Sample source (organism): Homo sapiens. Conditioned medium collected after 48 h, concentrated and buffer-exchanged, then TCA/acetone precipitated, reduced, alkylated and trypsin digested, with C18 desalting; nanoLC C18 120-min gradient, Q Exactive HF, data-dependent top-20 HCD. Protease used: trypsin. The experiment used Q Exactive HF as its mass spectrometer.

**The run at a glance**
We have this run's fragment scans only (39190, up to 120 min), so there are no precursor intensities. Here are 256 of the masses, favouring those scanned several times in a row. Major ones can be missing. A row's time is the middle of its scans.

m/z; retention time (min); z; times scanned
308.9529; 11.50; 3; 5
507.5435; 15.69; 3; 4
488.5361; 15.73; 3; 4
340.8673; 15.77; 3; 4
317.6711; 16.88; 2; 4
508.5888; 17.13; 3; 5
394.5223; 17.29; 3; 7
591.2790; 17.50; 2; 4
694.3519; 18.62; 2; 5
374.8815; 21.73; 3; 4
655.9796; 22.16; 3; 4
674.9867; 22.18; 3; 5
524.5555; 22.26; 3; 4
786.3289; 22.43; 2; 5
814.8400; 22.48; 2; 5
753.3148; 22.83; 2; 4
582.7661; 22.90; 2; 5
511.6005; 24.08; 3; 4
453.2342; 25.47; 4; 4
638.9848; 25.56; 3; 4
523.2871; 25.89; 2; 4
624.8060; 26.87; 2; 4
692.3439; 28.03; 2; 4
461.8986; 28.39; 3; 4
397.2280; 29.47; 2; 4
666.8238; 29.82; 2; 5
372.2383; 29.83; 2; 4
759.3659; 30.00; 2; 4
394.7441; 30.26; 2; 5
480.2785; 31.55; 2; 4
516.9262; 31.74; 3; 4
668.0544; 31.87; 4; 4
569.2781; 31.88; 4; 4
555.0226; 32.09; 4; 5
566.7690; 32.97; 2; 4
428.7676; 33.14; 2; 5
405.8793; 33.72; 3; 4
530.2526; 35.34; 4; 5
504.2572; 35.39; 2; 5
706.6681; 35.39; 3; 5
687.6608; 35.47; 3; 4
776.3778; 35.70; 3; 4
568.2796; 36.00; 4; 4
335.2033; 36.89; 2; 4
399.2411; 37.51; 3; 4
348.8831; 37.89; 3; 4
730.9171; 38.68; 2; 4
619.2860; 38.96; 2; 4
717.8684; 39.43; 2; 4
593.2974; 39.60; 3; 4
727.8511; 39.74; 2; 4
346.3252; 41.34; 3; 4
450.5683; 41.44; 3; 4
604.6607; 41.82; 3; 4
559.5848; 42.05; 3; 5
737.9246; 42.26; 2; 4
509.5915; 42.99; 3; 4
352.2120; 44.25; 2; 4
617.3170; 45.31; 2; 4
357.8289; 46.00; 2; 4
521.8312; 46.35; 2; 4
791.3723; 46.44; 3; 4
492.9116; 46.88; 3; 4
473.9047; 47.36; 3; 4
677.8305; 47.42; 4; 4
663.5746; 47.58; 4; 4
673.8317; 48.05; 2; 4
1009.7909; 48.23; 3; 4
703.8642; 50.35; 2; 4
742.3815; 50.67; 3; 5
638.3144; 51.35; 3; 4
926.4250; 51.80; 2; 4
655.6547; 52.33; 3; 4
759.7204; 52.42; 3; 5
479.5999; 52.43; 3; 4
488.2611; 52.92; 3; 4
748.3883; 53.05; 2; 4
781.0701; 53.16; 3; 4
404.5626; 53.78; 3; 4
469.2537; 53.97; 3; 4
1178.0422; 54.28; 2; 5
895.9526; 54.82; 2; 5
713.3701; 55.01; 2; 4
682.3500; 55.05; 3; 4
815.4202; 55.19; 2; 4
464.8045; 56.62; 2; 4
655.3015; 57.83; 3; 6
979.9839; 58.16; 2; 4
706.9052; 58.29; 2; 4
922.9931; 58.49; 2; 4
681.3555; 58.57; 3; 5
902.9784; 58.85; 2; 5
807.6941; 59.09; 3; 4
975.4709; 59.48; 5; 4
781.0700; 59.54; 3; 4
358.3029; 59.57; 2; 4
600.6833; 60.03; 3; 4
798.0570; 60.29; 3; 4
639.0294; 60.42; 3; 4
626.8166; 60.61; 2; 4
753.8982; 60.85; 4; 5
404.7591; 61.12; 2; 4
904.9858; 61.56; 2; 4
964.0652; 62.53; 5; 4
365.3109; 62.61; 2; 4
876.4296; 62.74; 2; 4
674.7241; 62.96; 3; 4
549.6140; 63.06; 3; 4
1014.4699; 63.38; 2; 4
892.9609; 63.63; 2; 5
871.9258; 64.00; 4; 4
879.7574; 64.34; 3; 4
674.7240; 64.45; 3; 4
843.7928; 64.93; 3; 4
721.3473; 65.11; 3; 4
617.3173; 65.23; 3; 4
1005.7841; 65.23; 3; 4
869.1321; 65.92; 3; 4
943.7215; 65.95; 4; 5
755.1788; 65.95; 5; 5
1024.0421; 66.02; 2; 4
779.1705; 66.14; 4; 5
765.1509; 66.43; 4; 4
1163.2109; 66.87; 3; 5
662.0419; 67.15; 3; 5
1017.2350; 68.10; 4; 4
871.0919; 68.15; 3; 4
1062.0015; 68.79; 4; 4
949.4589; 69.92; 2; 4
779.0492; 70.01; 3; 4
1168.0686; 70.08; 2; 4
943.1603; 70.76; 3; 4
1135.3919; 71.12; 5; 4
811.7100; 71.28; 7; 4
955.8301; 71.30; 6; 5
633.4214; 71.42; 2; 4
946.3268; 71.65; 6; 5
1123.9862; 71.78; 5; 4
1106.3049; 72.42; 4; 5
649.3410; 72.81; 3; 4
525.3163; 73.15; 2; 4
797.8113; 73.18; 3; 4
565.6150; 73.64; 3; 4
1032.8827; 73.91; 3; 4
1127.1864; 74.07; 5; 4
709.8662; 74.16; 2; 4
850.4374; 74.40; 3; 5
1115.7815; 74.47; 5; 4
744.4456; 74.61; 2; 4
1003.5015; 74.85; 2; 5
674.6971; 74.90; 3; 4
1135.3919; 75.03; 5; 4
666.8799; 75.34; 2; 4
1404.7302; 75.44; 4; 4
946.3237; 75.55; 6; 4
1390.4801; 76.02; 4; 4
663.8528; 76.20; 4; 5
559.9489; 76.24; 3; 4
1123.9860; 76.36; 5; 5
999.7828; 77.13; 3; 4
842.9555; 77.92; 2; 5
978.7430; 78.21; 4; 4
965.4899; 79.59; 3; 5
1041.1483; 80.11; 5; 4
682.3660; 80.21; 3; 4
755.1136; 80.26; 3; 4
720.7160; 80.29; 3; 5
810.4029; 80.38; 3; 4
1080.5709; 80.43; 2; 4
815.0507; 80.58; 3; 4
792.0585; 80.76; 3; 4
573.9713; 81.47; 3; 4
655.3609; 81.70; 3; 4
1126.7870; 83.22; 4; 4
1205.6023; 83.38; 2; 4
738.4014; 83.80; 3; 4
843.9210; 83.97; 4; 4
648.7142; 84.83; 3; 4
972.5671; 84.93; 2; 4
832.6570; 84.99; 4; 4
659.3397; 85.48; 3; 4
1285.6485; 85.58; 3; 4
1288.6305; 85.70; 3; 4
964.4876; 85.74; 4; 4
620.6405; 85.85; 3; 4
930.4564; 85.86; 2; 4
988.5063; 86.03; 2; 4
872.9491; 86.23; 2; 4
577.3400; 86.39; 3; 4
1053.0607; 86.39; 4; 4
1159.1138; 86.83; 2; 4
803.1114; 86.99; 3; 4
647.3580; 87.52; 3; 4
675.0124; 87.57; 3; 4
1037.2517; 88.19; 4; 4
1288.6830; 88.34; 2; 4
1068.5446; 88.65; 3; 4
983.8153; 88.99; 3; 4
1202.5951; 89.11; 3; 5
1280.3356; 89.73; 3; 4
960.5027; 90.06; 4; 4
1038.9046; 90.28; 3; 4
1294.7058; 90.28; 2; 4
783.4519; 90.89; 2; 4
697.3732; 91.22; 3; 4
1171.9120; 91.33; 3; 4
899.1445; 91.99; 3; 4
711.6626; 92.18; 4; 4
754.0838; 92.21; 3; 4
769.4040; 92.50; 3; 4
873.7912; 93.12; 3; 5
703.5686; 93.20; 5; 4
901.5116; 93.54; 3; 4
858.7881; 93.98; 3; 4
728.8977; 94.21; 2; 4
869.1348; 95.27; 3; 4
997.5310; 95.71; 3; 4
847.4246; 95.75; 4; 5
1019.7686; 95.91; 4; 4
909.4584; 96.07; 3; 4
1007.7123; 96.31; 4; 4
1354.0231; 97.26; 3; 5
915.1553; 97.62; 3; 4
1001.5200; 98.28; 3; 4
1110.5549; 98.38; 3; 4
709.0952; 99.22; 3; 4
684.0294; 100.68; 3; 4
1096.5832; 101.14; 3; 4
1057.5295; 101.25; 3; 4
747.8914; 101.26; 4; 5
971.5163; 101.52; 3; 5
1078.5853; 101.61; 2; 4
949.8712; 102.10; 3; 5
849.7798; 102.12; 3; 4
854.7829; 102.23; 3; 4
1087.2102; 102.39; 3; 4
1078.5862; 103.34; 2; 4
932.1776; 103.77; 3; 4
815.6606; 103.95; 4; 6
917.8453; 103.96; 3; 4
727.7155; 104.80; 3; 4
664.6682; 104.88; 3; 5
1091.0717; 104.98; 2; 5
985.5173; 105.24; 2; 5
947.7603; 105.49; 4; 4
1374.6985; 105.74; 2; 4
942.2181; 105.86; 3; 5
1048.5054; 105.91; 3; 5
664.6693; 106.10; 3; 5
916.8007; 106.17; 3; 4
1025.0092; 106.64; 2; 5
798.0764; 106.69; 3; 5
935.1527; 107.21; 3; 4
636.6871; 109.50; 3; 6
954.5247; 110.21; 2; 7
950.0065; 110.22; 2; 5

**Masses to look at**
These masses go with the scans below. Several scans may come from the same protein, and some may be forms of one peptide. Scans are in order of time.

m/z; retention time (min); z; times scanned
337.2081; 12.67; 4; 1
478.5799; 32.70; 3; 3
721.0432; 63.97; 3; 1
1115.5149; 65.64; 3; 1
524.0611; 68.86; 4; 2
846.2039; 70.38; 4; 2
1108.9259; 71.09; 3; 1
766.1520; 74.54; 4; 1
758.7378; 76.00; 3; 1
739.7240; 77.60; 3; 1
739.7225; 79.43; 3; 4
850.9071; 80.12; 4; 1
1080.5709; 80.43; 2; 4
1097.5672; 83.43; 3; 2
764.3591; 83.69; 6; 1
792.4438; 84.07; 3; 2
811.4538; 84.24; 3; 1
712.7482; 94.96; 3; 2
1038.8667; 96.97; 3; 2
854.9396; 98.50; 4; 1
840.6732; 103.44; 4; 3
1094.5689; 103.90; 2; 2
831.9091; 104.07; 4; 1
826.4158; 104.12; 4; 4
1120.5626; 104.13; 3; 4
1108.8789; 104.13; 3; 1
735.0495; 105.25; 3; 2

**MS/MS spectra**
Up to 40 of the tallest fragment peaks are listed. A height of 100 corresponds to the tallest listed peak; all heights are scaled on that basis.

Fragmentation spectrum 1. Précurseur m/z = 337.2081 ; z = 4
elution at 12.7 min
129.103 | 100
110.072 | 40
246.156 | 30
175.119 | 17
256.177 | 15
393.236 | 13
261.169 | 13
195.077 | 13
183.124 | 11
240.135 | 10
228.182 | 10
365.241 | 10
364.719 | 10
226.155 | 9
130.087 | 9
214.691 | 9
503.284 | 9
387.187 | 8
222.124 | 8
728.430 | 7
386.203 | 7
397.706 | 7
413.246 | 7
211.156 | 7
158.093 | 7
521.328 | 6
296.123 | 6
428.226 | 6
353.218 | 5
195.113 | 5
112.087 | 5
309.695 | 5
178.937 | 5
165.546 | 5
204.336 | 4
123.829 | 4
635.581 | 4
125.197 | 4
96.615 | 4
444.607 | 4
Peak annotations: 503.284 is y4; 728.430 is y6 +PK; 364.719 is y6 2+; 413.246 is y7 2+ +P; 256.177 is b2 +RV; 393.236 is b3 +H; 521.328 is b4 +K; 261.169 is b4 2+; 309.695 is b5 2+ +P; 129.103 is y1-H2O; 130.087 is y1-NH3; 386.203 is y3-H2O; 387.187 is y3-NH3; 228.182 is a2; 365.241 is a3; 110.072 is immonium H; 112.087 is immonium R-NH3
Sequence: RVHKPPKVQEK, 0.99

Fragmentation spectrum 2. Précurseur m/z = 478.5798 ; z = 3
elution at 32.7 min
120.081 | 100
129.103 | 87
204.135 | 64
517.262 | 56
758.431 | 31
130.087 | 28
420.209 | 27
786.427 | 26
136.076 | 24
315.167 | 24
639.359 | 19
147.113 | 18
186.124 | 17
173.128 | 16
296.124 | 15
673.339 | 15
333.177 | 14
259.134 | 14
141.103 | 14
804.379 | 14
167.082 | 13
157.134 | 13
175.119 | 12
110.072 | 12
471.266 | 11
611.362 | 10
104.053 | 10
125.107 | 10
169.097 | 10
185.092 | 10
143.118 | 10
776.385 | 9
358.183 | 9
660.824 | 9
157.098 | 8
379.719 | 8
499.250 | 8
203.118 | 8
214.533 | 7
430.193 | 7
Peak annotations: 147.113 is y1 +K; 204.135 is y2 +G; 333.177 is y3 +E; 420.209 is y4 +S; 517.262 is y5 +P; 259.134 is y5 2+; 660.824 is y12 2+; 315.167 is b3 +ISN; 471.266 is b4 +R; 639.359 is b6 +PA; 786.427 is b7 +F; 129.103 is y1-H2O; 130.087 is y1-NH3; 186.124 is y2-H2O; 499.250 is y5-H2O; 173.128 is a2; 611.362 is a6; 758.431 is a7; 141.103 is PA-CO internal; 157.098 is PS-CO internal; 167.082 is PS-H2O internal; 169.097 is PA internal; 185.092 is PS internal; 358.183 is SNR internal; 104.053 is immonium M; 120.081 is immonium F
Sequence: ISNRPAFMPSEGK, 0.50; or LSNRPAFMPSEGK, 0.50

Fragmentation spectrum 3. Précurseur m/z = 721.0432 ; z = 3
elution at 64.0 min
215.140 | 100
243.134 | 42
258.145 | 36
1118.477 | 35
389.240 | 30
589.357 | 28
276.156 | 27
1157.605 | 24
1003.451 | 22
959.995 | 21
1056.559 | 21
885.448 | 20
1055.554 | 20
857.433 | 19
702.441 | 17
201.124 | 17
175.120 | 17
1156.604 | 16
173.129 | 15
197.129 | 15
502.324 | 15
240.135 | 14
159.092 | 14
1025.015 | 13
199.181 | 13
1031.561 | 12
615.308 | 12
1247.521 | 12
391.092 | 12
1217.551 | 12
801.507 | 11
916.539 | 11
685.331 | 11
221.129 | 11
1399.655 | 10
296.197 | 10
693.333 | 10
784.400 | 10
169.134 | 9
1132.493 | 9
Peak annotations: 276.156 is y2 +EK; 389.240 is y3 +L; 502.324 is y4 +L; 589.357 is y5 +S; 702.441 is y6 +L; 801.507 is y7 +V; 916.539 is y8 +D; 1031.561 is y9 +N(+0.98); 959.995 is y16 2+; 243.134 is b2 +IE; 857.433 is b7; 258.145 is y2-H2O; 215.140 is a2; 173.129 is LS-CO internal; 201.124 is LS internal; 391.092 is C(+57.02)N(+0.98)D internal
Sequence: IETELRDIC(+57.02)N(+0.98)DVLSLLEK, 0.99

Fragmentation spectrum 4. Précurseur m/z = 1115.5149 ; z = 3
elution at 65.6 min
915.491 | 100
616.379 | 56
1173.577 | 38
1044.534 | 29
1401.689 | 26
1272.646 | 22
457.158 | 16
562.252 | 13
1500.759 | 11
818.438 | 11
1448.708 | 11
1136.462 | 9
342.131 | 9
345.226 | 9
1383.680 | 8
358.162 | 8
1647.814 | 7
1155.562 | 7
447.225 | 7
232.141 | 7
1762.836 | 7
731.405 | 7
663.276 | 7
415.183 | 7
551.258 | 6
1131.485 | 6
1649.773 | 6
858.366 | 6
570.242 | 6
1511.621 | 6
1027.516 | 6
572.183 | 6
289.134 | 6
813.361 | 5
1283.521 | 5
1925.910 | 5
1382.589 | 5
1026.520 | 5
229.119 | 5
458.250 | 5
Peak annotations: 232.141 is y2 +GR; 345.226 is y3 +L; 616.379 is y6 +GTI; 731.405 is y7 +D; 818.438 is y8 +S; 915.491 is y9 +P; 458.250 is y9 2+; 1044.534 is y10 +E; 1173.577 is y11 +E; 1272.646 is y12 +V; 1401.689 is y13 +E; 1500.759 is y14 +V; 1647.814 is y15 +F; 1925.910 is y17 +YD; 1027.516 is y18 2+ +K; 447.225 is b4; 562.252 is b5 +D; 1131.485 is b10; 1026.520 is y10-H2O; 1155.562 is y11-H2O; 1383.680 is y13-H2O; 229.119 is DI internal; 289.134 is C(+57.02)K internal; 342.131 is EDP internal; 358.162 is LED internal; 415.183 is GLED internal; 457.158 is DPED internal; 570.242 is PEDDI internal
Sequence: FGLEDPEDDIC(+57.02)KYDFVEVEEPSDGTILGR, 0.99

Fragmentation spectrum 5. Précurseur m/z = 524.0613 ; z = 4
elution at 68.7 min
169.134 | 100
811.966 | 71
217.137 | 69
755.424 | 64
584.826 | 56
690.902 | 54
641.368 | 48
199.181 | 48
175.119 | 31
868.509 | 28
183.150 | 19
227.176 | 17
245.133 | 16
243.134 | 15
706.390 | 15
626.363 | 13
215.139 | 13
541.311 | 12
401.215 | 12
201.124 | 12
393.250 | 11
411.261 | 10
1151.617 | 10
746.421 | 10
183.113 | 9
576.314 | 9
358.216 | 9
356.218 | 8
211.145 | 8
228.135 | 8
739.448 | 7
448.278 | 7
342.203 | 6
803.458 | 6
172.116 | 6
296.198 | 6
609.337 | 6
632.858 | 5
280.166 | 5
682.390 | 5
Peak annotations: 175.119 is y1 +R; 401.215 is y3 +PE; 626.363 is y5 +PK; 739.448 is y6 +L; 448.278 is y7 2+ +R; 342.203 is y8 3+ +E; 541.311 is y9 2+ +G; 584.826 is y10 2+ +S; 641.368 is y11 2+ +I; 690.902 is y12 2+ +V; 755.424 is y13 2+ +E; 811.966 is y14 2+ +L; 868.509 is y15 2+ +L; 245.133 is b2 +LM; 358.216 is b3 +L; 609.337 is y5-NH3; 1151.617 is y10-NH3; 576.314 is y10-NH3 2+; 632.858 is y11-NH3 2+; 682.390 is y12-NH3 2+; 746.421 is y13-H2O 2+; 803.458 is y14-NH3 2+; 217.137 is a2; 183.113 is IS-H2O internal; 183.150 is LP-CO internal; 199.181 is LL-CO internal; 201.124 is IS internal; 211.145 is LP internal; 215.139 is LE-CO internal; 227.176 is LL internal; 243.134 is LE internal; 356.218 is LLE internal
Sequence: LMLLLEVISGERLPKPER, 0.99

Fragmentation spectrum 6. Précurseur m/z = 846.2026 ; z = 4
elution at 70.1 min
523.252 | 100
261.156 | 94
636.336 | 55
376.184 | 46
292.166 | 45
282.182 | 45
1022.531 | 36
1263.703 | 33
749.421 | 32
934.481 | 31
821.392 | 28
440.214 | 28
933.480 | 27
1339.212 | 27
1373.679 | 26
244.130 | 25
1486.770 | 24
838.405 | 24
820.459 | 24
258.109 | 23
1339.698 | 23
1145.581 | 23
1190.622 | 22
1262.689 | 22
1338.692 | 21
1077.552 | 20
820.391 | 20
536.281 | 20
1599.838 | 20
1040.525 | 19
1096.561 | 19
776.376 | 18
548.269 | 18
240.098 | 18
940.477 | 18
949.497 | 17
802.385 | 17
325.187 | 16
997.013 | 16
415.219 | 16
Peak annotations: 261.156 is y2 +NK; 376.184 is y3 +D; 523.252 is y4 +F; 636.336 is y5 +I; 749.421 is y6 +L; 820.459 is y7 +A; 949.497 is y8 +E; 1077.552 is y9 +Q; 1190.622 is y10 +I; 1338.692 is y22 2+; 415.219 is b4; 1145.581 is b10; 1096.561 is b18 2+; 244.130 is y2-NH3; 997.013 is y16-H2O 2+; 282.182 is b3-H2O; 240.098 is EQ-H2O internal; 258.109 is EQ internal; 292.166 is YK internal; 325.187 is PNL internal; 440.214 is PNLD internal
Sequence: SIVDYKPNLDLLEQQH(+57.02)QLIQEALIFDNK, 0.30; or SIVDYKPNLDLLE(+57.02)QQHQLIQEALIFDNK, 0.05

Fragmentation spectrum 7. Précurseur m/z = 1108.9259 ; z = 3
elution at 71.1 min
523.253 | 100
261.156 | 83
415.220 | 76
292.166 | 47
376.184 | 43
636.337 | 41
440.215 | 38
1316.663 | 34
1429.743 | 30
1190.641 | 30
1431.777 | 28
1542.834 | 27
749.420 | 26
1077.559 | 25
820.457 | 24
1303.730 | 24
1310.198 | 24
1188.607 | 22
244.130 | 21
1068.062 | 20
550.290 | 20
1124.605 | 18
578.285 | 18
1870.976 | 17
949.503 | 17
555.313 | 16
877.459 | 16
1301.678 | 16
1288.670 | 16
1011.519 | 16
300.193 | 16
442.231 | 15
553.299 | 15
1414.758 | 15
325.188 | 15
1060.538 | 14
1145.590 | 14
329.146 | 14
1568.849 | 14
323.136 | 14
Peak annotations: 261.156 is y2 +NK; 376.184 is y3 +D; 523.253 is y4 +F; 636.337 is y5 +I; 749.420 is y6 +L; 820.457 is y7 +A; 949.503 is y8 +E; 1077.559 is y9 +Q; 1190.641 is y10 +I; 1303.730 is y11 +L; 1431.777 is y12 +Q; 1568.849 is y13 +H; 1310.198 is y22 2+; 300.193 is b3 +SIV; 415.220 is b4 +D; 578.285 is b5 +Y; 1145.590 is b10; 1011.519 is b17 2+; 1068.062 is b18 2+ +L; 1124.605 is b19 2+ +I; 1288.670 is b22 2+ +QEA; 244.130 is y2-NH3; 1060.538 is y9-NH3; 1414.758 is y12-NH3; 1301.678 is y22-NH3 2+; 550.290 is a5; 292.166 is YK internal; 325.188 is PNL internal; 329.146 is QEA internal; 440.215 is PNLD internal; 442.231 is IQEA internal; 553.299 is PNLDL internal
Sequence: SIVDYKPNLDLLEQQHQLIQEALIFDNK, 0.99

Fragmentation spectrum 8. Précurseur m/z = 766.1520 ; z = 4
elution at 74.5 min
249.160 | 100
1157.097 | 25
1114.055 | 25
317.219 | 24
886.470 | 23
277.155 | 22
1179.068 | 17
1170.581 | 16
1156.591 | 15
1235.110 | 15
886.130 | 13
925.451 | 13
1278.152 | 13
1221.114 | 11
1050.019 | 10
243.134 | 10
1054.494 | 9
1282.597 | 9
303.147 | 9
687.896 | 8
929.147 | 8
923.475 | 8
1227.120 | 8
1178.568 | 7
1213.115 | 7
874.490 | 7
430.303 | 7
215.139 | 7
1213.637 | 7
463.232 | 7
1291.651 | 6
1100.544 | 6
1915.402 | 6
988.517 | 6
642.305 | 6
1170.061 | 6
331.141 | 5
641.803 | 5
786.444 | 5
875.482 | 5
Peak annotations: 317.219 is y3 +LGK; 430.303 is y4 +L; 687.896 is y11 2+; 886.130 is y21 3+; 929.147 is y22 3+ +E; 277.155 is b2 +YL; 1100.544 is b17-NH3 2+; 249.160 is a2; 886.470 is y21 3+ isotope
Sequence: YLEPERWQLDLEDLYRPTWQLLGK, 0.60

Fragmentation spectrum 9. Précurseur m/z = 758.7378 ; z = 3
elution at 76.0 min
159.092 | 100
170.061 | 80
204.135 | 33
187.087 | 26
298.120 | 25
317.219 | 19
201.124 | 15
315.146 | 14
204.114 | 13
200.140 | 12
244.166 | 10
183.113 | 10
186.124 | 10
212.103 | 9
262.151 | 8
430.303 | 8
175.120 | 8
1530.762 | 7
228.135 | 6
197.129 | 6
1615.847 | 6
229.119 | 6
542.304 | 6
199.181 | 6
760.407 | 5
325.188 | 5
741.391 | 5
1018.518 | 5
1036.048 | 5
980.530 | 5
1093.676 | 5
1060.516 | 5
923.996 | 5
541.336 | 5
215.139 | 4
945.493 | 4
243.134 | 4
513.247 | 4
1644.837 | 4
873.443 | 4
Peak annotations: 204.135 is y2 +GK; 317.219 is y3 +L; 430.303 is y4 +L; 923.996 is y15 2+; 980.530 is y16 2+ +L; 315.146 is b2 +WQ; 1530.762 is b12; 1036.048 is b16 2+; 186.124 is y2-H2O; 541.336 is y5-NH3; 298.120 is b2-NH3; 201.124 is LD-CO internal; 215.139 is LE-CO internal; 229.119 is LD internal; 243.134 is LE internal; 513.247 is PTWQ internal; 159.092 is immonium W
Sequence: WQLDLEDLYRPTWQLLGK, 0.90

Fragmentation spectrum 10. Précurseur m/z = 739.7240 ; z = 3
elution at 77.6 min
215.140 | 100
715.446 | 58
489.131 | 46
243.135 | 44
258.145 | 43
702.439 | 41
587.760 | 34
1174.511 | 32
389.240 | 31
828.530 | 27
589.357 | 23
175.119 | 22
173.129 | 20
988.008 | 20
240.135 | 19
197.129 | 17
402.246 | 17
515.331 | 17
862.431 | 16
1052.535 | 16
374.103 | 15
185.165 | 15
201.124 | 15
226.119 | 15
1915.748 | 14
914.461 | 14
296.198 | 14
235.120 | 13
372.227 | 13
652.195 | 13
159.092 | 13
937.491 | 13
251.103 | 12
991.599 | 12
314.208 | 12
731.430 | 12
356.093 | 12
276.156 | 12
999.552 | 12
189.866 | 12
Peak annotations: 276.156 is y2 +EK; 389.240 is y3 +L; 589.357 is y5 +SL; 702.439 is y6 +L; 937.491 is y15 2+; 988.008 is y16 2+ +T; 1052.535 is y17 2+ +E; 243.135 is b2 +IE; 914.461 is b7; 258.145 is y2-H2O; 215.140 is a2; 296.198 is LSL-H2O internal; 314.208 is LSL internal
Sequence: IETE(+57.02)LRDIC(+57.02)NDVLSLLEK, 0.20; or IETELRD(+57.02)IC(+57.02)NDVLSLLEK, 0.20

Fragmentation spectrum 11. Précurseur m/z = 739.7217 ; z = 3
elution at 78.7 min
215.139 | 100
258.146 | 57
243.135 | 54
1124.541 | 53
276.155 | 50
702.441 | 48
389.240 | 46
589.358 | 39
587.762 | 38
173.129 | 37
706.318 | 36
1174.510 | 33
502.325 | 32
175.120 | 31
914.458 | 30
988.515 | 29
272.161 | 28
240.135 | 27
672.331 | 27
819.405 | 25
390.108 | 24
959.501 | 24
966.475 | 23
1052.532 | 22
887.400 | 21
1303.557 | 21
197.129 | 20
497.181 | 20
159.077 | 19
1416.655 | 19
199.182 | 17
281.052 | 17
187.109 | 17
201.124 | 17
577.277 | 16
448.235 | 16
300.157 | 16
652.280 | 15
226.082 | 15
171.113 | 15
Compared with scan 3, the neutral mass is about 56.04 Da heavier. Shared peaks include that scan's y2, y3, y4, y5 and y6.
Peak annotations: 276.155 is y2 +EK; 389.240 is y3 +L; 502.325 is y4 +L; 589.358 is y5 +S; 702.441 is y6 +L; 959.501 is y16 2+; 171.113 is b1 +(+57.02)-I; 300.157 is b2 +E; 914.458 is b7; 1416.655 is b11; 258.146 is y2-H2O; 272.161 is a2; 390.108 is C(+57.02)ND internal
Sequence: (+57.02)-IETELRDIC(+57.02)NDVLSLLEK, 0.50; or IE(+57.02)TELRDIC(+57.02)NDVLSLLEK, 0.20

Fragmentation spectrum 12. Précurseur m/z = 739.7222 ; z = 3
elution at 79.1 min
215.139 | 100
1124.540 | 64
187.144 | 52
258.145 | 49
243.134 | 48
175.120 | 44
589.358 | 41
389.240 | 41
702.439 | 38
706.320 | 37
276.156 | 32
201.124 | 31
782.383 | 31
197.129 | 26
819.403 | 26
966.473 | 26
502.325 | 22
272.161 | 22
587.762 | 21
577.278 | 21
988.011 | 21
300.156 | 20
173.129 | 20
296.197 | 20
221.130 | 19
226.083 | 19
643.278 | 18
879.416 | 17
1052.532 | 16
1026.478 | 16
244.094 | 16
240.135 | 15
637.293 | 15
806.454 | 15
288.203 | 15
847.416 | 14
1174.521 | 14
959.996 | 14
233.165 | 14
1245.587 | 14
Peak annotations: 276.156 is y2 +EK; 389.240 is y3 +L; 502.325 is y4 +L; 589.358 is y5 +S; 702.439 is y6 +L; 988.011 is y16 2+; 1052.532 is y17 2+ +E; 243.134 is b2 +IE; 258.145 is y2-H2O; 215.139 is a2
Sequence: IETELRDIC(+57.02)ND(+57.02)VLSLLEK, 0.15; or IETE(+57.02)LRDIC(+57.02)NDVLSLLEK, 0.10; or IETELRD(+57.02)IC(+57.02)NDVLSLLEK, 0.10

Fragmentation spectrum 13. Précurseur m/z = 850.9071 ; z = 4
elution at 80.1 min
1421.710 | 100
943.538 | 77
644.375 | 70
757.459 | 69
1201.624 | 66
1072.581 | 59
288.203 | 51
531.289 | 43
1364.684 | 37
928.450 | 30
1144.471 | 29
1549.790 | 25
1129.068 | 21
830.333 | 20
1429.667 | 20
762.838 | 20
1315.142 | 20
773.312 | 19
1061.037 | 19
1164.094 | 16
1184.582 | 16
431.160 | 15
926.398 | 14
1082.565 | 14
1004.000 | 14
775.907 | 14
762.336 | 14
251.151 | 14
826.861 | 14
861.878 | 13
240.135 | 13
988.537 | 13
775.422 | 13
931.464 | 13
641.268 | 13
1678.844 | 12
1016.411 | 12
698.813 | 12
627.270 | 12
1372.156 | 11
Peak annotations: 288.203 is y2 +IR; 531.289 is y4 +NE; 644.375 is y5 +L; 757.459 is y6 +L; 943.538 is y7 +W; 1072.581 is y8 +E; 1201.624 is y9 +E; 1364.684 is y10 +Y; 1421.710 is y11 +G; 1549.790 is y12 +K; 1678.844 is y13 +E; 1004.000 is y16 2+ +EQA; 1129.068 is y18 2+ +HL; 773.312 is b7; 830.333 is b8 +G; 1016.411 is b9 +W; 1144.471 is b10 +Q; 641.268 is b11 2+ +H; 762.336 is b13 2+ +LE; 861.878 is b15 2+ +QA; 926.398 is b16 2+ +E; 1184.582 is y9-NH3; 431.160 is b4-H2O; 251.151 is HL internal; 762.838 is b13 2+ isotope
Sequence: M(+15.99)VSDIN(-17.03)NGWQHLEQAEKGYEEWLLNEIR, 0.30; or M(+15.99)VSDINN(-17.03)GWQHLEQAEKGYEEWLLNEIR, 0.30; or M(+15.99)VSDINNGWQ(-17.03)HLEQAEKGYEEWLLNEIR, 0.10

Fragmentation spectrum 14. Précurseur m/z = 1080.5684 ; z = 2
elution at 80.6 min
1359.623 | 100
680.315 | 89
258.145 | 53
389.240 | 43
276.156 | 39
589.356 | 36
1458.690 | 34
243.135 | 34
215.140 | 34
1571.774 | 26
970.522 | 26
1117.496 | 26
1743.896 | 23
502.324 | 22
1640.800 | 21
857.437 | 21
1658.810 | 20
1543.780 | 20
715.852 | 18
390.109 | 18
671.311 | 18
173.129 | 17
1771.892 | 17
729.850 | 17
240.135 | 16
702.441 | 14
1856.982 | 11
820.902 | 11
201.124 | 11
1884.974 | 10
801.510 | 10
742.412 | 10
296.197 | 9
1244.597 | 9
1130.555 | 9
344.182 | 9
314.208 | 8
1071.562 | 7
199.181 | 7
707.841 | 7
Relative to scan 3, this peptide measures about 0.99 Da lighter. Shared peaks include that scan's b2, b7, y2, y3, y4, y5, y6 and y7.
Peak annotations: 276.156 is y2 +EK; 389.240 is y3 +L; 502.324 is y4 +L; 589.356 is y5 +S; 702.441 is y6 +L; 801.510 is y7 +V; 243.135 is b2 +IE; 344.182 is b3 +T; 742.412 is b6 +ELR; 857.437 is b7 +D; 970.522 is b8 +I; 1130.555 is b9 +C(+57.02); 1244.597 is b10 +N; 1359.623 is b11 +D; 680.315 is b11 2+; 1458.690 is b12 +V; 729.850 is b12 2+; 1571.774 is b13 +L; 1658.810 is b14 +S; 1771.892 is b15 +L; 1884.974 is b16 +L; 258.145 is y2-H2O; 671.311 is b11-H2O 2+; 1640.800 is b14-H2O; 820.902 is b14-H2O 2+; 215.140 is a2; 1543.780 is a13; 1743.896 is a15; 1856.982 is a16; 1071.562 is prec-H2O 2+; 173.129 is LS-CO internal; 201.124 is LS internal; 296.197 is LSL-H2O internal; 314.208 is LSL internal; 390.109 is C(+57.02)ND internal
Sequence: IETELRDIC(+57.02)NDVLSLLEK, 0.99

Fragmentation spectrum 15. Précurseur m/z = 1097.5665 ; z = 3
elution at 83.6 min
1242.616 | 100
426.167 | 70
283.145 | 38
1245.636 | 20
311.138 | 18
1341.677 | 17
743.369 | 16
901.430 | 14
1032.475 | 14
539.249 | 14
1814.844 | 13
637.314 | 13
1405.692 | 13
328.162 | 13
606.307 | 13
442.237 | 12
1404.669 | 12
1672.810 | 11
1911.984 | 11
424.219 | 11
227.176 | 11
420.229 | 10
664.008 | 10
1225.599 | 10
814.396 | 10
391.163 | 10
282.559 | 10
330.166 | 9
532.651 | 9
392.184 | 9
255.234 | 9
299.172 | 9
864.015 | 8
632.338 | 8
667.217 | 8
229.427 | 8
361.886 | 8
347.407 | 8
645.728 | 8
Peak annotations: 420.229 is y3 +C(+57.02)LK; 606.307 is y4 +W; 743.369 is y5 +H; 814.396 is y6 +A; 901.430 is y7 +S; 1032.475 is y8 +M; 1242.616 is y10 +PL; 1341.677 is y11 +V; 1814.844 is y15; 311.138 is b2 +FY; 426.167 is b3 +D; 539.249 is b4 +L; 1225.599 is y10-NH3; 283.145 is a2; 227.176 is LL internal; 328.162 is AQQ internal; 330.166 is SLE internal; 392.184 is YDL internal; 637.314 is PLMSAH internal
Sequence: FYDLLAQQAILSLESEQVPLMSAHWC(+57.02)LK, 0.90

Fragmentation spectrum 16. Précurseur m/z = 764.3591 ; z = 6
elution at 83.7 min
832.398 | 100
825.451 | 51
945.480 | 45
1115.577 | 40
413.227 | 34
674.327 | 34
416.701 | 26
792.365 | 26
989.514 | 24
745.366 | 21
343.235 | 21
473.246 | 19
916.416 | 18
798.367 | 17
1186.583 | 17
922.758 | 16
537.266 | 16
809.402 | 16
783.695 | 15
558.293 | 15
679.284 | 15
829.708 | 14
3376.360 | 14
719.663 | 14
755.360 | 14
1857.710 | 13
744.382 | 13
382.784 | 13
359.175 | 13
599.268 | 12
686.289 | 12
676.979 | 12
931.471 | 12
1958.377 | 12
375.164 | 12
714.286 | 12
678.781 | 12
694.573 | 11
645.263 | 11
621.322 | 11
Peak annotations: 537.266 is y4; 674.327 is y5 +H; 745.366 is y6 +A; 832.398 is y7 +S; 416.701 is y7 2+; 945.480 is y8 +I; 473.246 is y8 2+; 1115.577 is y10 +GL; 558.293 is y10 2+; 755.360 is b7-NH3
Sequence: RAAPFN(+0.98)NWM(+15.99)ESAMEDLQDMFIVHTIEEIEGLISAHDQFK picked at isotope +1, 0.25; or RAAPFNN(+0.98)WM(+15.99)ESAMEDLQDMFIVHTIEEIEGLISAHDQFK picked at isotope +1, 0.20; or RAAPFNNWM(+15.99)ESAMEDLQDMFIVHTIEEIEGLISAHDQFK picked at isotope +2, 0.05

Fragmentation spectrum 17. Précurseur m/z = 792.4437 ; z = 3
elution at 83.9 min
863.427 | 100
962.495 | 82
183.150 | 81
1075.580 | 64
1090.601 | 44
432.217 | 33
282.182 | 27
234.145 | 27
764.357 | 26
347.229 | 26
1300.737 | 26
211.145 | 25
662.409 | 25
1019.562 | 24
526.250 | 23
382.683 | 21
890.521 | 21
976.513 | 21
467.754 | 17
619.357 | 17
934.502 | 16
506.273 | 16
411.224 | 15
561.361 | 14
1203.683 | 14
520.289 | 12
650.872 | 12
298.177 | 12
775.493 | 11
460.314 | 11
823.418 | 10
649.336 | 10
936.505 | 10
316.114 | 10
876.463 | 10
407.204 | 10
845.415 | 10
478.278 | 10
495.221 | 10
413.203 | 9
Peak annotations: 234.145 is y2 +SK; 347.229 is y3 +L; 460.314 is y4 +I; 561.361 is y5 +T; 662.409 is y6 +T; 775.493 is y7 +I; 890.521 is y8 +D; 1019.562 is y9 +E; 1090.601 is y10 +A; 1203.683 is y11 +L; 1300.737 is y12 +P; 650.872 is y12 2+; 298.177 is b3 +VPT; 506.273 is b5 +AH; 619.357 is b6 +L; 863.427 is b8 +ED; 432.217 is b8 2+; 962.495 is b9 +V; 1075.580 is b10 +L; 845.415 is b8-H2O; 478.278 is a5; 934.502 is a9; 183.150 is LP-CO internal; 211.145 is LP internal; 282.182 is PLA internal; 316.114 is AED internal; 407.204 is PTAH internal; 411.224 is PLAE internal; 495.221 is HLED internal; 520.289 is PTAHL internal; 526.250 is PLAED internal; 649.336 is PTAHLE internal
Sequence: VPTAHLEDVLPLAEDITTILSK, 0.99

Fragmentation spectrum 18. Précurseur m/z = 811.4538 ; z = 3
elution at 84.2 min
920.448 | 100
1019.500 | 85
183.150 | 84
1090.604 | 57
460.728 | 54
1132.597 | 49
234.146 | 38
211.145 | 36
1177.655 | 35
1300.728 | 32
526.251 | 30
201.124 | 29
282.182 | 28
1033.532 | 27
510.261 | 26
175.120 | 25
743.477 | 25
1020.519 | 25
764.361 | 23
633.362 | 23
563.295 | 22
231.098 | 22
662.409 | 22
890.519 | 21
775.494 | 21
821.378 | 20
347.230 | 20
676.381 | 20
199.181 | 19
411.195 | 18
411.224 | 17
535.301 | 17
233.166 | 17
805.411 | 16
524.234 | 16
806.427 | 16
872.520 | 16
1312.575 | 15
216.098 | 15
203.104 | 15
Peak annotations: 234.146 is y2 +SK; 347.230 is y3 +L; 662.409 is y6 +TTI; 775.494 is y7 +I; 890.519 is y8 +D; 1090.604 is y10 +AE; 1300.728 is y12 +PL; 563.295 is b5; 676.381 is b6 +L; 920.448 is b8 +ED; 460.728 is b8 2+; 510.261 is b9 2+ +V; 1132.597 is b10 +L; 535.301 is a5; 183.150 is LP-CO internal; 201.124 is LS internal; 203.104 is TT internal; 211.145 is LP internal; 282.182 is PLA internal; 411.224 is PLAE internal; 526.251 is PLAED internal
Sequence: (+57.02)-VPTAHLEDVLPLAEDITTILSK, 0.50; or VPTAH(+57.02)LEDVLPLAEDITTILSK, 0.25

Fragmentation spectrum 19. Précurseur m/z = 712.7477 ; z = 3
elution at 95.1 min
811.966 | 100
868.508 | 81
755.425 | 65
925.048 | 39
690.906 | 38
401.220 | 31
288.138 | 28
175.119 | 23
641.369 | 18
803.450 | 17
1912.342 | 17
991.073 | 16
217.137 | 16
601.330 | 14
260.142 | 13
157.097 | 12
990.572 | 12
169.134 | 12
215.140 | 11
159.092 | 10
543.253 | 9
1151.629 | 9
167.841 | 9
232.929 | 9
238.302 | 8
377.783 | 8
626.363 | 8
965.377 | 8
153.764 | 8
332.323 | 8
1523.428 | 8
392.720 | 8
Against scan 5, the neutral mass is about 43.01 Da heavier. The peaks in common include scan 5's y1, y5, y11 2+, y12 2+, y13 2+ and y14 2+. Shifted by that mass: scan 5's b2 to 288.138, b3 to 401.220.
Peak annotations: 175.119 is y1 +R; 626.363 is y5; 641.369 is y11 2+; 690.906 is y12 2+ +V; 755.425 is y13 2+ +E; 811.966 is y14 2+ +L; 925.048 is y16 2+ +LL; 990.572 is y17 2+ +M; 157.097 is b1 +(+43.01)-L; 288.138 is b2 +M; 401.220 is b3 +L; 868.508 is b15 2+; 1151.629 is y10-NH3; 803.450 is y14-NH3 2+; 260.142 is a2; 991.073 is y17 2+ isotope
Sequence: (+43.01)-LMLLLEVISGERLPKPER, 0.80

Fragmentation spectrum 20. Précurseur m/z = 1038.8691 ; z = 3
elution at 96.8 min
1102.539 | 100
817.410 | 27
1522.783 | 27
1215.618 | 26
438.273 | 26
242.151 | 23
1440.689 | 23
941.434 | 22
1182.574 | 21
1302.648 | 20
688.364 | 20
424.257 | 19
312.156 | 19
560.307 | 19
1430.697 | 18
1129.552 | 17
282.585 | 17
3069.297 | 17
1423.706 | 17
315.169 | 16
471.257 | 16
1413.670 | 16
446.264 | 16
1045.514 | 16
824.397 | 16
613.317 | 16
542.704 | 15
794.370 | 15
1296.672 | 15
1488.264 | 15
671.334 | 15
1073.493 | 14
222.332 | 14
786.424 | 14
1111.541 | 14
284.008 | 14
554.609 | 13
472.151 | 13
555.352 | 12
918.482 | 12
Peak annotations: 446.264 is y4; 560.307 is y5 +N; 688.364 is y6 +Q; 817.410 is y7 +E; 1045.514 is y9 +EV; 1102.539 is y10 +G; 1215.618 is y11 +I; 1302.648 is y12 +S; 1430.697 is y13 +Q; 471.257 is b5; 1129.552 is b11; 315.169 is y3-H2O; 671.334 is y6-NH3; 1413.670 is y13-NH3; 1111.541 is b11-H2O; 1440.689 is b14-H2O; 242.151 is LQ internal
Sequence: AIAQSQSVQESLESLLQSIGEVEQNLEGK, 0.90

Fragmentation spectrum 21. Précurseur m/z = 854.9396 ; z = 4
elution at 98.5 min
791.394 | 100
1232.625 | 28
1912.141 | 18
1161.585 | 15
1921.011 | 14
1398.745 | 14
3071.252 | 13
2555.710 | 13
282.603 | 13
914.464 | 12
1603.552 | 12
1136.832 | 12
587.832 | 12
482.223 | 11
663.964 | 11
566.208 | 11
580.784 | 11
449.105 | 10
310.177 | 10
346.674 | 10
Peak annotations: 310.177 is y2 +YK; 791.394 is y7; 1161.585 is y10 +NQK; 1232.625 is y11 +A; 914.464 is b8; 482.223 is PPSAE internal
Sequence: FQDALEPLLSWLADTEELIANQKPPSAEYK, 0.60

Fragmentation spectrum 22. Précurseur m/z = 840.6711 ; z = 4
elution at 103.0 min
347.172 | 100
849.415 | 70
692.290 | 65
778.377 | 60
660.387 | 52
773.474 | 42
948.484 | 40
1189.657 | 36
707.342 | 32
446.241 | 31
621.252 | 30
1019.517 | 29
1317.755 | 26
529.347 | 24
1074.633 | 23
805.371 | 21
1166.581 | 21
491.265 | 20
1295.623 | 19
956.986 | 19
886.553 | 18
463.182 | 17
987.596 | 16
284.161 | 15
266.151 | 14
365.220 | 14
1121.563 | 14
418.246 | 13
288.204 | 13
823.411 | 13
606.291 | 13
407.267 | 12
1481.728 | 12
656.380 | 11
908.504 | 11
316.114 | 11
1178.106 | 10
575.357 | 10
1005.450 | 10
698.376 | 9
Peak annotations: 288.204 is y2 +LR; 529.347 is y4 +QL; 660.387 is y5 +M; 773.474 is y6 +I; 886.553 is y7 +L; 987.596 is y8 +T; 1074.633 is y9 +S; 1189.657 is y10 +D; 1317.755 is y11 +K; 956.986 is y16 2+; 1121.563 is y19 2+ +DTL; 1178.106 is y20 2+ +L; 621.252 is b5; 692.290 is b6 +A; 805.371 is b7 +I; 1005.450 is b9 +AE; 948.484 is y16-NH3 2+; 316.114 is DEA internal; 463.182 is AFDE internal
Sequence: (+57.02)-TAFDEAIAELDTLSEESYKDSTLIMQLLR, 0.35; or TAFDE(+57.02)AIAELDTLSEESYKDSTLIMQLLR, 0.20; or TAFD(+57.02)EAIAELDTLSEESYKDSTLIMQLLR, 0.15

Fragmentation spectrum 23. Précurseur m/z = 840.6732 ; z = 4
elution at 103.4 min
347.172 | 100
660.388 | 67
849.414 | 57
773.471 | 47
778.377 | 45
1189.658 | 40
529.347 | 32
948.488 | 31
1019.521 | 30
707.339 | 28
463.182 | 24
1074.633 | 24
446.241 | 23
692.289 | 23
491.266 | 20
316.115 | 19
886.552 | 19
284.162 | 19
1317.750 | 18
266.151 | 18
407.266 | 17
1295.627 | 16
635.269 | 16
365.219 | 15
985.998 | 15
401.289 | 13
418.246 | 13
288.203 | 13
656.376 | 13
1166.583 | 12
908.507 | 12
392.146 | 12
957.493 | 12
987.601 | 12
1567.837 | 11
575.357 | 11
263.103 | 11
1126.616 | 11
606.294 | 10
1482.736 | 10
Peak annotations: no assignments
Sequence: no peptide assigned

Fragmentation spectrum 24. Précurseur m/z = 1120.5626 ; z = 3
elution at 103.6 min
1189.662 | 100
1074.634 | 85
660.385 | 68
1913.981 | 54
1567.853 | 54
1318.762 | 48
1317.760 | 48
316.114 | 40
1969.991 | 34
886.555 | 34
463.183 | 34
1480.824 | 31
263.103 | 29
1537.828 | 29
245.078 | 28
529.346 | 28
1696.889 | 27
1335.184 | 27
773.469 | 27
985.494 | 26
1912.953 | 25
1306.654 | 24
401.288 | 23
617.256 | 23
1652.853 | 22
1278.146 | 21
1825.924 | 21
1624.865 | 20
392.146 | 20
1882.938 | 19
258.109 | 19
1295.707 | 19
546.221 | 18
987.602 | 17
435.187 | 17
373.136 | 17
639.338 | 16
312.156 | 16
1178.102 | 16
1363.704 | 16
Peak annotations: 401.288 is y3 +LLR; 529.346 is y4 +Q; 660.385 is y5 +M; 773.469 is y6 +I; 886.555 is y7 +L; 987.602 is y8 +T; 1074.634 is y9 +S; 1189.662 is y10 +D; 1317.760 is y11 +K; 1480.824 is y12 +Y; 1567.853 is y13 +S; 1696.889 is y14 +E; 1882.938 is y15 +E(+57.02); 1969.991 is y16 +S; 985.494 is y16 2+; 1306.654 is y22 2+; 435.187 is b4; 546.221 is b5-H2O; 617.256 is b6-H2O; 245.078 is DE internal; 263.103 is FD internal; 316.114 is E(+57.02)E internal; 392.146 is FDE internal; 463.183 is AFDE internal; 1318.762 is y11 isotope
Sequence: TAFDEAIAELDTLSE(+57.02)ESYKDSTLIMQLLR, 0.45; or TAFDEAIAE(+57.02)LDTLSEESYKDSTLIMQLLR, 0.20; or TAFDEAIAELDTLSEE(+57.02)SYKDSTLIMQLLR, 0.05

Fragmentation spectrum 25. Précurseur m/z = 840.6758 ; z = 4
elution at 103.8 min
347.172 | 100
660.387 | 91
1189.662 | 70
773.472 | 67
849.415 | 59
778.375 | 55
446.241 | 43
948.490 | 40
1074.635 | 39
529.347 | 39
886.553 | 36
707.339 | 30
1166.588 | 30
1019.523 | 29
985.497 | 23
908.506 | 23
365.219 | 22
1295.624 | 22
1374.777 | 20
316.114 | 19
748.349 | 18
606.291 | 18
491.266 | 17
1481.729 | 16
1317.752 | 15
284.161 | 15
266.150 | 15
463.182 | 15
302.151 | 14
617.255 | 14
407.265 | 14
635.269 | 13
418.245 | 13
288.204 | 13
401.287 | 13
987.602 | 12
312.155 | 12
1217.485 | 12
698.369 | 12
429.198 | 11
Peak annotations: 288.204 is y2 +LR; 401.287 is y3 +L; 529.347 is y4 +Q; 660.387 is y5 +M; 773.472 is y6 +I; 886.553 is y7 +L; 987.602 is y8 +T; 1074.635 is y9 +S; 1189.662 is y10 +D; 1374.777 is y11 +K(+57.02); 985.497 is y16 2+; 635.269 is b6; 748.349 is b7 +I; 302.151 is b3-H2O; 617.255 is b6-H2O; 316.114 is DEA internal; 429.198 is DEAI internal; 463.182 is AFDE internal
Sequence: TAFDEAIAELDTLSEESYK(+57.02)DSTLIMQLLR, 0.15; or TAFDEAIAELDTLSE(+57.02)ESYKDSTLIMQLLR, 0.10; or TAFDEAIAELDTLSEE(+57.02)SYKDSTLIMQLLR, 0.10

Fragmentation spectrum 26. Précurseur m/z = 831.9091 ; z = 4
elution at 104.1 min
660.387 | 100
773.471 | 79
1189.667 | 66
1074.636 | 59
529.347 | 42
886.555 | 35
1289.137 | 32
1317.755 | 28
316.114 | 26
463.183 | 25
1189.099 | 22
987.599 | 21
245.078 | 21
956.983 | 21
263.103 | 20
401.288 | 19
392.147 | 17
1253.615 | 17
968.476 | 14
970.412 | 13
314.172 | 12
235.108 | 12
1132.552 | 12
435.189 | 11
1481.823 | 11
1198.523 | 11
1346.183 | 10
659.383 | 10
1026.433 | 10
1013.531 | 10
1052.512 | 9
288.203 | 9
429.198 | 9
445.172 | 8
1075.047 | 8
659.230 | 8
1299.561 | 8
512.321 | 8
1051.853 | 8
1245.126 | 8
Peak annotations: 288.203 is y2 +LR; 401.288 is y3 +L; 529.347 is y4 +Q; 660.387 is y5 +M; 773.471 is y6 +I; 886.555 is y7 +L; 987.599 is y8 +T; 1074.636 is y9 +S; 1189.667 is y10 +D; 1317.755 is y11 +K; 659.383 is y11 2+; 956.983 is y16 2+; 1013.531 is y17 2+ +L; 1132.552 is y19 2+ +D(+21.98)T; 1189.099 is y20 2+ +L; 1253.615 is y21 2+ +E; 1289.137 is y22 2+ +A; 435.189 is b4; 1198.523 is b11; 1299.561 is b12 +T; 512.321 is y4-NH3; 235.108 is FD-CO internal; 245.078 is DE internal; 263.103 is FD internal; 314.172 is EAI internal; 316.114 is DEA internal; 392.147 is FDE internal; 429.198 is DEAI internal; 463.183 is AFDE internal
Sequence: TAFDEAIAELDTLSEESYKDSTLIMQLLR, carrying a sodium ion in place of a proton (+21.982 Da) at an undetermined site, 0.90

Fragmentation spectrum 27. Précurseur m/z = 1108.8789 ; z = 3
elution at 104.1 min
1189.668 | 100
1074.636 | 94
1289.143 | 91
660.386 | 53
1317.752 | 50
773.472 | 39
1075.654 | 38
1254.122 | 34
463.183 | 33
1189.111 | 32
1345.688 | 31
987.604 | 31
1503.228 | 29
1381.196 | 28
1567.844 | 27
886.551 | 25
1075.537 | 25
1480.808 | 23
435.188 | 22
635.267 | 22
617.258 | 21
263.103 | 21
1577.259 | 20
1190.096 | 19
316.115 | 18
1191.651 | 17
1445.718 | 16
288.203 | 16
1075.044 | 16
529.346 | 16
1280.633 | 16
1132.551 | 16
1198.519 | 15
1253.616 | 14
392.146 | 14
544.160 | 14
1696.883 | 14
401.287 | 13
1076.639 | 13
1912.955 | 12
The same neutral mass as scan 26, at another charge and at about the same time. The peaks in common include that scan's y8, y9, y10, y11, y19 2+, y20 2+, y21 2+ and y22 2+.
Peak annotations: 288.203 is y2 +LR; 401.287 is y3 +L; 529.346 is y4 +Q; 660.386 is y5 +M; 773.472 is y6 +I; 886.551 is y7 +L; 987.604 is y8 +T; 1074.636 is y9 +S; 1189.668 is y10 +D; 1317.752 is y11 +K; 1480.808 is y12 +Y; 1567.844 is y13 +S; 1696.883 is y14 +E; 1912.955 is y16 +SE; 1132.551 is y19 2+ +D(+21.98)TL; 1189.111 is y20 2+ +L; 1253.616 is y21 2+ +E; 1289.143 is y22 2+ +A; 1345.688 is y23 2+ +I; 1381.196 is y24 2+ +A; 1445.718 is y25 2+ +E; 1503.228 is y26 2+ +D; 435.188 is b4; 635.267 is b6 +EA; 1198.519 is b11; 1280.633 is y22-NH3 2+; 617.258 is b6-H2O; 263.103 is FD internal; 316.115 is DEA internal; 392.146 is FDE internal; 463.183 is AFDE internal; 1254.122 is y21 2+ isotope
Sequence: TAFDEAIAELDTLSEESYKDSTLIMQLLR plus a sodium ion in place of a proton (+21.982 Da), site not determined, 0.90

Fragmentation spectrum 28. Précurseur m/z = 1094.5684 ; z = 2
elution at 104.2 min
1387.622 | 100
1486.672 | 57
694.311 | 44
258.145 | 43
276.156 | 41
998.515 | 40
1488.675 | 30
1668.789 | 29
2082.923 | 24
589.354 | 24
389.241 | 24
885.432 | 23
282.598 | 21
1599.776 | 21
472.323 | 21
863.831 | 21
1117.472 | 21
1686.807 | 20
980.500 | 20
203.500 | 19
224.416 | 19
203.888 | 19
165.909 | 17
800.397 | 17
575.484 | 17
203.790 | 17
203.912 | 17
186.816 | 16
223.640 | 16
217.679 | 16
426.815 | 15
Peak annotations: 276.156 is y2 +EK; 389.241 is y3 +L; 589.354 is y5 +SL; 885.432 is b7; 998.515 is b8 +I; 1387.622 is b11 +C(+57.02)ND; 694.311 is b11 2+; 1486.672 is b12 +V; 1599.776 is b13 +L; 800.397 is b13 2+; 1686.807 is b14 +S; 258.145 is y2-H2O; 980.500 is b8-H2O; 1668.789 is b14-H2O
Sequence: (+27.99)-IETELRDIC(+57.02)NDVLSLLEK, 0.30

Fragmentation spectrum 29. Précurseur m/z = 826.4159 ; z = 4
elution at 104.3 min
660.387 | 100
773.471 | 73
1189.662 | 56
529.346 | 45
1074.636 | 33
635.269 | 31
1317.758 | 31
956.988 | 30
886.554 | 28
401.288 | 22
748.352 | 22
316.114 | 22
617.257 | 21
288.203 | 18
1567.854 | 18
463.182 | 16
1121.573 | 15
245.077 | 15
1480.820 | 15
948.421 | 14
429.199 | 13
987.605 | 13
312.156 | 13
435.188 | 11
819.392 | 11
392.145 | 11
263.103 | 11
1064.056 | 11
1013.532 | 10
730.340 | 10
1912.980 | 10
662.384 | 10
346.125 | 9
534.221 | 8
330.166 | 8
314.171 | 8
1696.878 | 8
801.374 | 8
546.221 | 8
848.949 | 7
Relative to scan 26, the neutral mass is about 21.97 Da lighter. The peaks in common include scan 26's y6, y7, y8, y9, y10, y11, y16 2+ and y17 2+. Shifted by that mass, divided by the ion's charge: that scan's y19 2+ to 1121.573.
Peak annotations: 288.203 is y2 +LR; 401.288 is y3 +L; 529.346 is y4 +Q; 660.387 is y5 +M; 773.471 is y6 +I; 886.554 is y7 +L; 987.605 is y8 +T; 1074.636 is y9 +S; 1189.662 is y10 +D; 1317.758 is y11 +K; 1480.820 is y12 +Y; 1567.854 is y13 +S; 848.949 is y14 2+ +E; 1912.980 is y16 +SE; 956.988 is y16 2+; 1013.532 is y17 2+ +L; 1064.056 is y18 2+ +T; 1121.573 is y19 2+ +D; 435.188 is b4; 635.269 is b6 +EA; 748.352 is b7 +I; 819.392 is b8 +A; 546.221 is b5-H2O; 617.257 is b6-H2O; 730.340 is b7-H2O; 801.374 is b8-H2O; 245.077 is DE internal; 263.103 is FD internal; 312.156 is LDT-H2O internal; 314.171 is EAI internal; 316.114 is DEA internal; 330.166 is LDT internal; 346.125 is SEE internal; 392.145 is FDE internal; 429.199 is DEAI internal; 463.182 is AFDE internal
Sequence: TAFDEAIAELDTLSEESYKDSTLIMQLLR, 0.99

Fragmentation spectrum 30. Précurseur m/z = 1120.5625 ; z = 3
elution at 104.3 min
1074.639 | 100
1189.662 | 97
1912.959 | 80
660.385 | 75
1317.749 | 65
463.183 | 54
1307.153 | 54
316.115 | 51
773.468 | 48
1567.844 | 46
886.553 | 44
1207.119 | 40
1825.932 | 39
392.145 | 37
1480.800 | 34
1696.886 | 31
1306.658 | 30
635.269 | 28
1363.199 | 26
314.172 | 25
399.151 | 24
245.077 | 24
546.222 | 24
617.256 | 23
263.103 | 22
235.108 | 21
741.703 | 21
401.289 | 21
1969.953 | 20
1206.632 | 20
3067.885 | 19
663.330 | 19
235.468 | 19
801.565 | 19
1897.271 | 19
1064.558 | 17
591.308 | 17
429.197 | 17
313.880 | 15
Relative to scan 29, the neutral mass is about 57.03 Da heavier. Recurring here: that scan's y6, y7, y9, y10, y11, y12, y13 and y16.
Peak annotations: 401.289 is y3 +LLR; 660.385 is y5 +MQ; 773.468 is y6 +I; 886.553 is y7 +L; 1074.639 is y9 +ST; 1189.662 is y10 +D; 1317.749 is y11 +K; 1480.800 is y12 +Y; 1567.844 is y13 +S; 1696.886 is y14 +E; 1825.932 is y15 +E; 1912.959 is y16 +S; 1206.632 is y20 2+; 1306.658 is y22 2+ +AE; 1363.199 is y23 2+ +I; 635.269 is b6; 546.222 is b5-H2O; 617.256 is b6-H2O; 235.108 is FD-CO internal; 245.077 is DE internal; 263.103 is FD internal; 314.172 is EAI internal; 316.115 is DEA internal; 392.145 is FDE internal; 429.197 is DEAI internal; 463.183 is AFDE internal; 1307.153 is y22 2+ isotope
Sequence: TAFDEAIAELD(+57.02)TLSEESYKDSTLIMQLLR, 0.60; or TAFDEAIAE(+57.02)LDTLSEESYKDSTLIMQLLR, 0.10

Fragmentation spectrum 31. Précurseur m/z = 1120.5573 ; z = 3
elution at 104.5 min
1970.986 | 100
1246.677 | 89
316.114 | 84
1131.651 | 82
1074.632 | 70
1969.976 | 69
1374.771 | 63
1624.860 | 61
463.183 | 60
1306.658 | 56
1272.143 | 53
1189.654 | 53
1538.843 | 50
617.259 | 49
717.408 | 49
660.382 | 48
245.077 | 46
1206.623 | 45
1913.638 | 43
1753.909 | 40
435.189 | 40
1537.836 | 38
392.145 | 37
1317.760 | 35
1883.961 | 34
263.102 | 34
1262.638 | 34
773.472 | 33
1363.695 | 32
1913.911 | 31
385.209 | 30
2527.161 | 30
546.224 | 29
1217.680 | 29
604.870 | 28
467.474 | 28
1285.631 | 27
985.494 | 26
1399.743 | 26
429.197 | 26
Peak annotations: 660.382 is y5; 773.472 is y6 +I; 1074.632 is y9 +STL; 1189.654 is y10 +D; 1374.771 is y11 +K(+57.02); 1537.836 is y12 +Y; 1624.860 is y13 +S; 1753.909 is y14 +E; 1969.976 is y16 +SE; 985.494 is y16 2+; 1206.623 is y20 2+; 1306.658 is y22 2+ +AE; 435.189 is b4; 1262.638 is y21-NH3 2+; 546.224 is b5-H2O; 617.259 is b6-H2O; 245.077 is DE internal; 263.102 is FD internal; 316.114 is DEA internal; 385.209 is EAIA internal; 392.145 is FDE internal; 429.197 is DEAI internal; 463.183 is AFDE internal; 1538.843 is y12 isotope; 1970.986 is y16 isotope
Sequence: TAFDEAIAELDTLSEESYK(+57.02)DSTLIMQLLR, 0.20; or TAFDEAIAELDTLSEESYKD(+57.02)STLIMQLLR, 0.15

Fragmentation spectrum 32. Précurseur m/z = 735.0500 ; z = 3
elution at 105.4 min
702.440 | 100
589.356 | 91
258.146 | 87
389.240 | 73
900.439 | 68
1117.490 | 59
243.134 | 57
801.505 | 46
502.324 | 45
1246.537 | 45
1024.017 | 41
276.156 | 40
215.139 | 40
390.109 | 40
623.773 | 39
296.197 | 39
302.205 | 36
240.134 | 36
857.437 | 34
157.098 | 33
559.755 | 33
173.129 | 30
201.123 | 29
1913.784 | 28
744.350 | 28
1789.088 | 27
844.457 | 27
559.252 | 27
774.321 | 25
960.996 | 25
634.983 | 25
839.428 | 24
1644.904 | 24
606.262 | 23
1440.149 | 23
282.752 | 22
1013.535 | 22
Relative to scan 14, this peptide measures about 43.01 Da heavier. Shared peaks include scan 14's y2, y3, y4, y5, y6 and y7. Shifted by that mass: scan 14's b7 to 900.439, b8 to 1013.535.
Peak annotations: 276.156 is y2 +EK; 389.240 is y3 +L; 502.324 is y4 +L; 589.356 is y5 +S; 702.440 is y6 +L; 801.505 is y7 +V; 844.457 is y14 2+; 1024.017 is y17 2+ +ETE; 157.098 is b1 +(+43.01)-I; 900.439 is b7; 1013.535 is b8 +I; 258.146 is a2; 173.129 is LS-CO internal; 201.123 is LS internal; 215.139 is EL-CO internal; 243.134 is EL internal; 390.109 is C(+57.02)ND internal
Sequence: (+43.01)-IETELRDIC(+57.02)NDVLSLLEK, 0.75

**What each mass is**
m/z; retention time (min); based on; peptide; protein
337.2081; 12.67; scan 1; RVHKPPKVQEK; ACTN4
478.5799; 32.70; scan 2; ISNRPAFMPSEGK (I or L uncertain); ACTN4 (or a close relative)
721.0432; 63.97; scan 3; IETELRDIC(+57.02)N(+0.98)DVLSLLEK; YWHAZ
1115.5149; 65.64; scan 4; FGLEDPEDDIC(+57.02)KYDFVEVEEPSDGTILGR; PDGFC
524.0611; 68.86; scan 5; LMLLLEVISGERLPKPER; ACTN4
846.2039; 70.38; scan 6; SIVDYKPNLDLLEQQH(+57.02)QLIQEALIFDNK (only a guess); ACTN4, if the peptide is right
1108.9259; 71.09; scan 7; SIVDYKPNLDLLEQQHQLIQEALIFDNK; ACTN4
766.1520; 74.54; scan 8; YLEPERWQLDLEDLYRPTWQLLGK (uncertain); PDGFC, if the peptide is right
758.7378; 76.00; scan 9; WQLDLEDLYRPTWQLLGK; PDGFC
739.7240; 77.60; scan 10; IETE(+57.02)LRDIC(+57.02)NDVLSLLEK (only a guess); YWHAZ, if the peptide is right
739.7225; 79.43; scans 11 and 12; (+57.02)-IETELRDIC(+57.02)NDVLSLLEK (uncertain); YWHAZ, if the peptide is right
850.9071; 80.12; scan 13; M(+15.99)VSDIN(-17.03)NGWQHLEQAEKGYEEWLLNEIR (only a guess); ACTN4, if the peptide is right
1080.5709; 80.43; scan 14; IETELRDIC(+57.02)NDVLSLLEK; YWHAZ
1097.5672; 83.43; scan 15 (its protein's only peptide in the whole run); FYDLLAQQAILSLESEQVPLMSAHWC(+57.02)LK; NUP37 (rests on one peptide)
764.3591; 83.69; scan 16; RAAPFN(+0.98)NWM(+15.99)ESAMEDLQDMFIVHTIEEIEGLISAHDQFK picked at isotope +1 (only a guess); ACTN4, if the peptide is right
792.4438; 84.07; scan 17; VPTAHLEDVLPLAEDITTILSK; GC of Bos taurus, a contaminant
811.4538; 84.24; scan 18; (+57.02)-VPTAHLEDVLPLAEDITTILSK (only a guess); GC of Bos taurus, a contaminant, if the peptide is right
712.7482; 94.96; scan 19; (+43.01)-LMLLLEVISGERLPKPER (uncertain); ACTN4, if the peptide is right
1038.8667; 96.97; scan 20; AIAQSQSVQESLESLLQSIGEVEQNLEGK; MACF1
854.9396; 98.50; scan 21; FQDALEPLLSWLADTEELIANQKPPSAEYK (uncertain); MACF1, if the peptide is right
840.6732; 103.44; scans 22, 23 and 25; (+57.02)-TAFDEAIAELDTLSEESYKDSTLIMQLLR (only a guess); YWHAZ, if the peptide is right
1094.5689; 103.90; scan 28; (+27.99)-IETELRDIC(+57.02)NDVLSLLEK (only a guess); YWHAZ, if the peptide is right
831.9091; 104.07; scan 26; TAFDEAIAELDTLSEESYKDSTLIMQLLR + a sodium ion in place of a proton (+21.982 Da) (site open); YWHAZ
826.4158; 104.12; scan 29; TAFDEAIAELDTLSEESYKDSTLIMQLLR; YWHAZ
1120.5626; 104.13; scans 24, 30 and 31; TAFDEAIAELD(+57.02)TLSEESYKDSTLIMQLLR (uncertain); YWHAZ, if the peptide is right
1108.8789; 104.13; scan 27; TAFDEAIAELDTLSEESYKDSTLIMQLLR + a sodium ion in place of a proton (+21.982 Da) (site open); YWHAZ
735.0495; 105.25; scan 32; (+43.01)-IETELRDIC(+57.02)NDVLSLLEK (uncertain); YWHAZ, if the peptide is right

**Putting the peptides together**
- Scans 1, 2, 5 and 7: 4 peptides of Alpha-actinin-4 (ACTN4, O43707). These scans cover residues 84-101, 340-350, 366-378 and 696-723 of its 911 residues. 1 of the peptides could also come from a close relative. Scans 6, 13, 16 and 19 may belong here too.
- Scans 3, 14, 26, 27 and 29: 2 peptides of 14-3-3 protein zeta/delta (YWHAZ, P63104). These scans cover residues 86-103 and 194-222 of its 245 residues. Scans 10, 11, 12, 22, 24, 25, 28, 30, 31 and 32 may belong here too.
- Scans 4 and 9: 2 peptides of Platelet-derived growth factor C (PDGFC, Q9NRA1). These scans cover residues 94-122 and 208-225 of its 345 residues. Scan 8 may belong here too.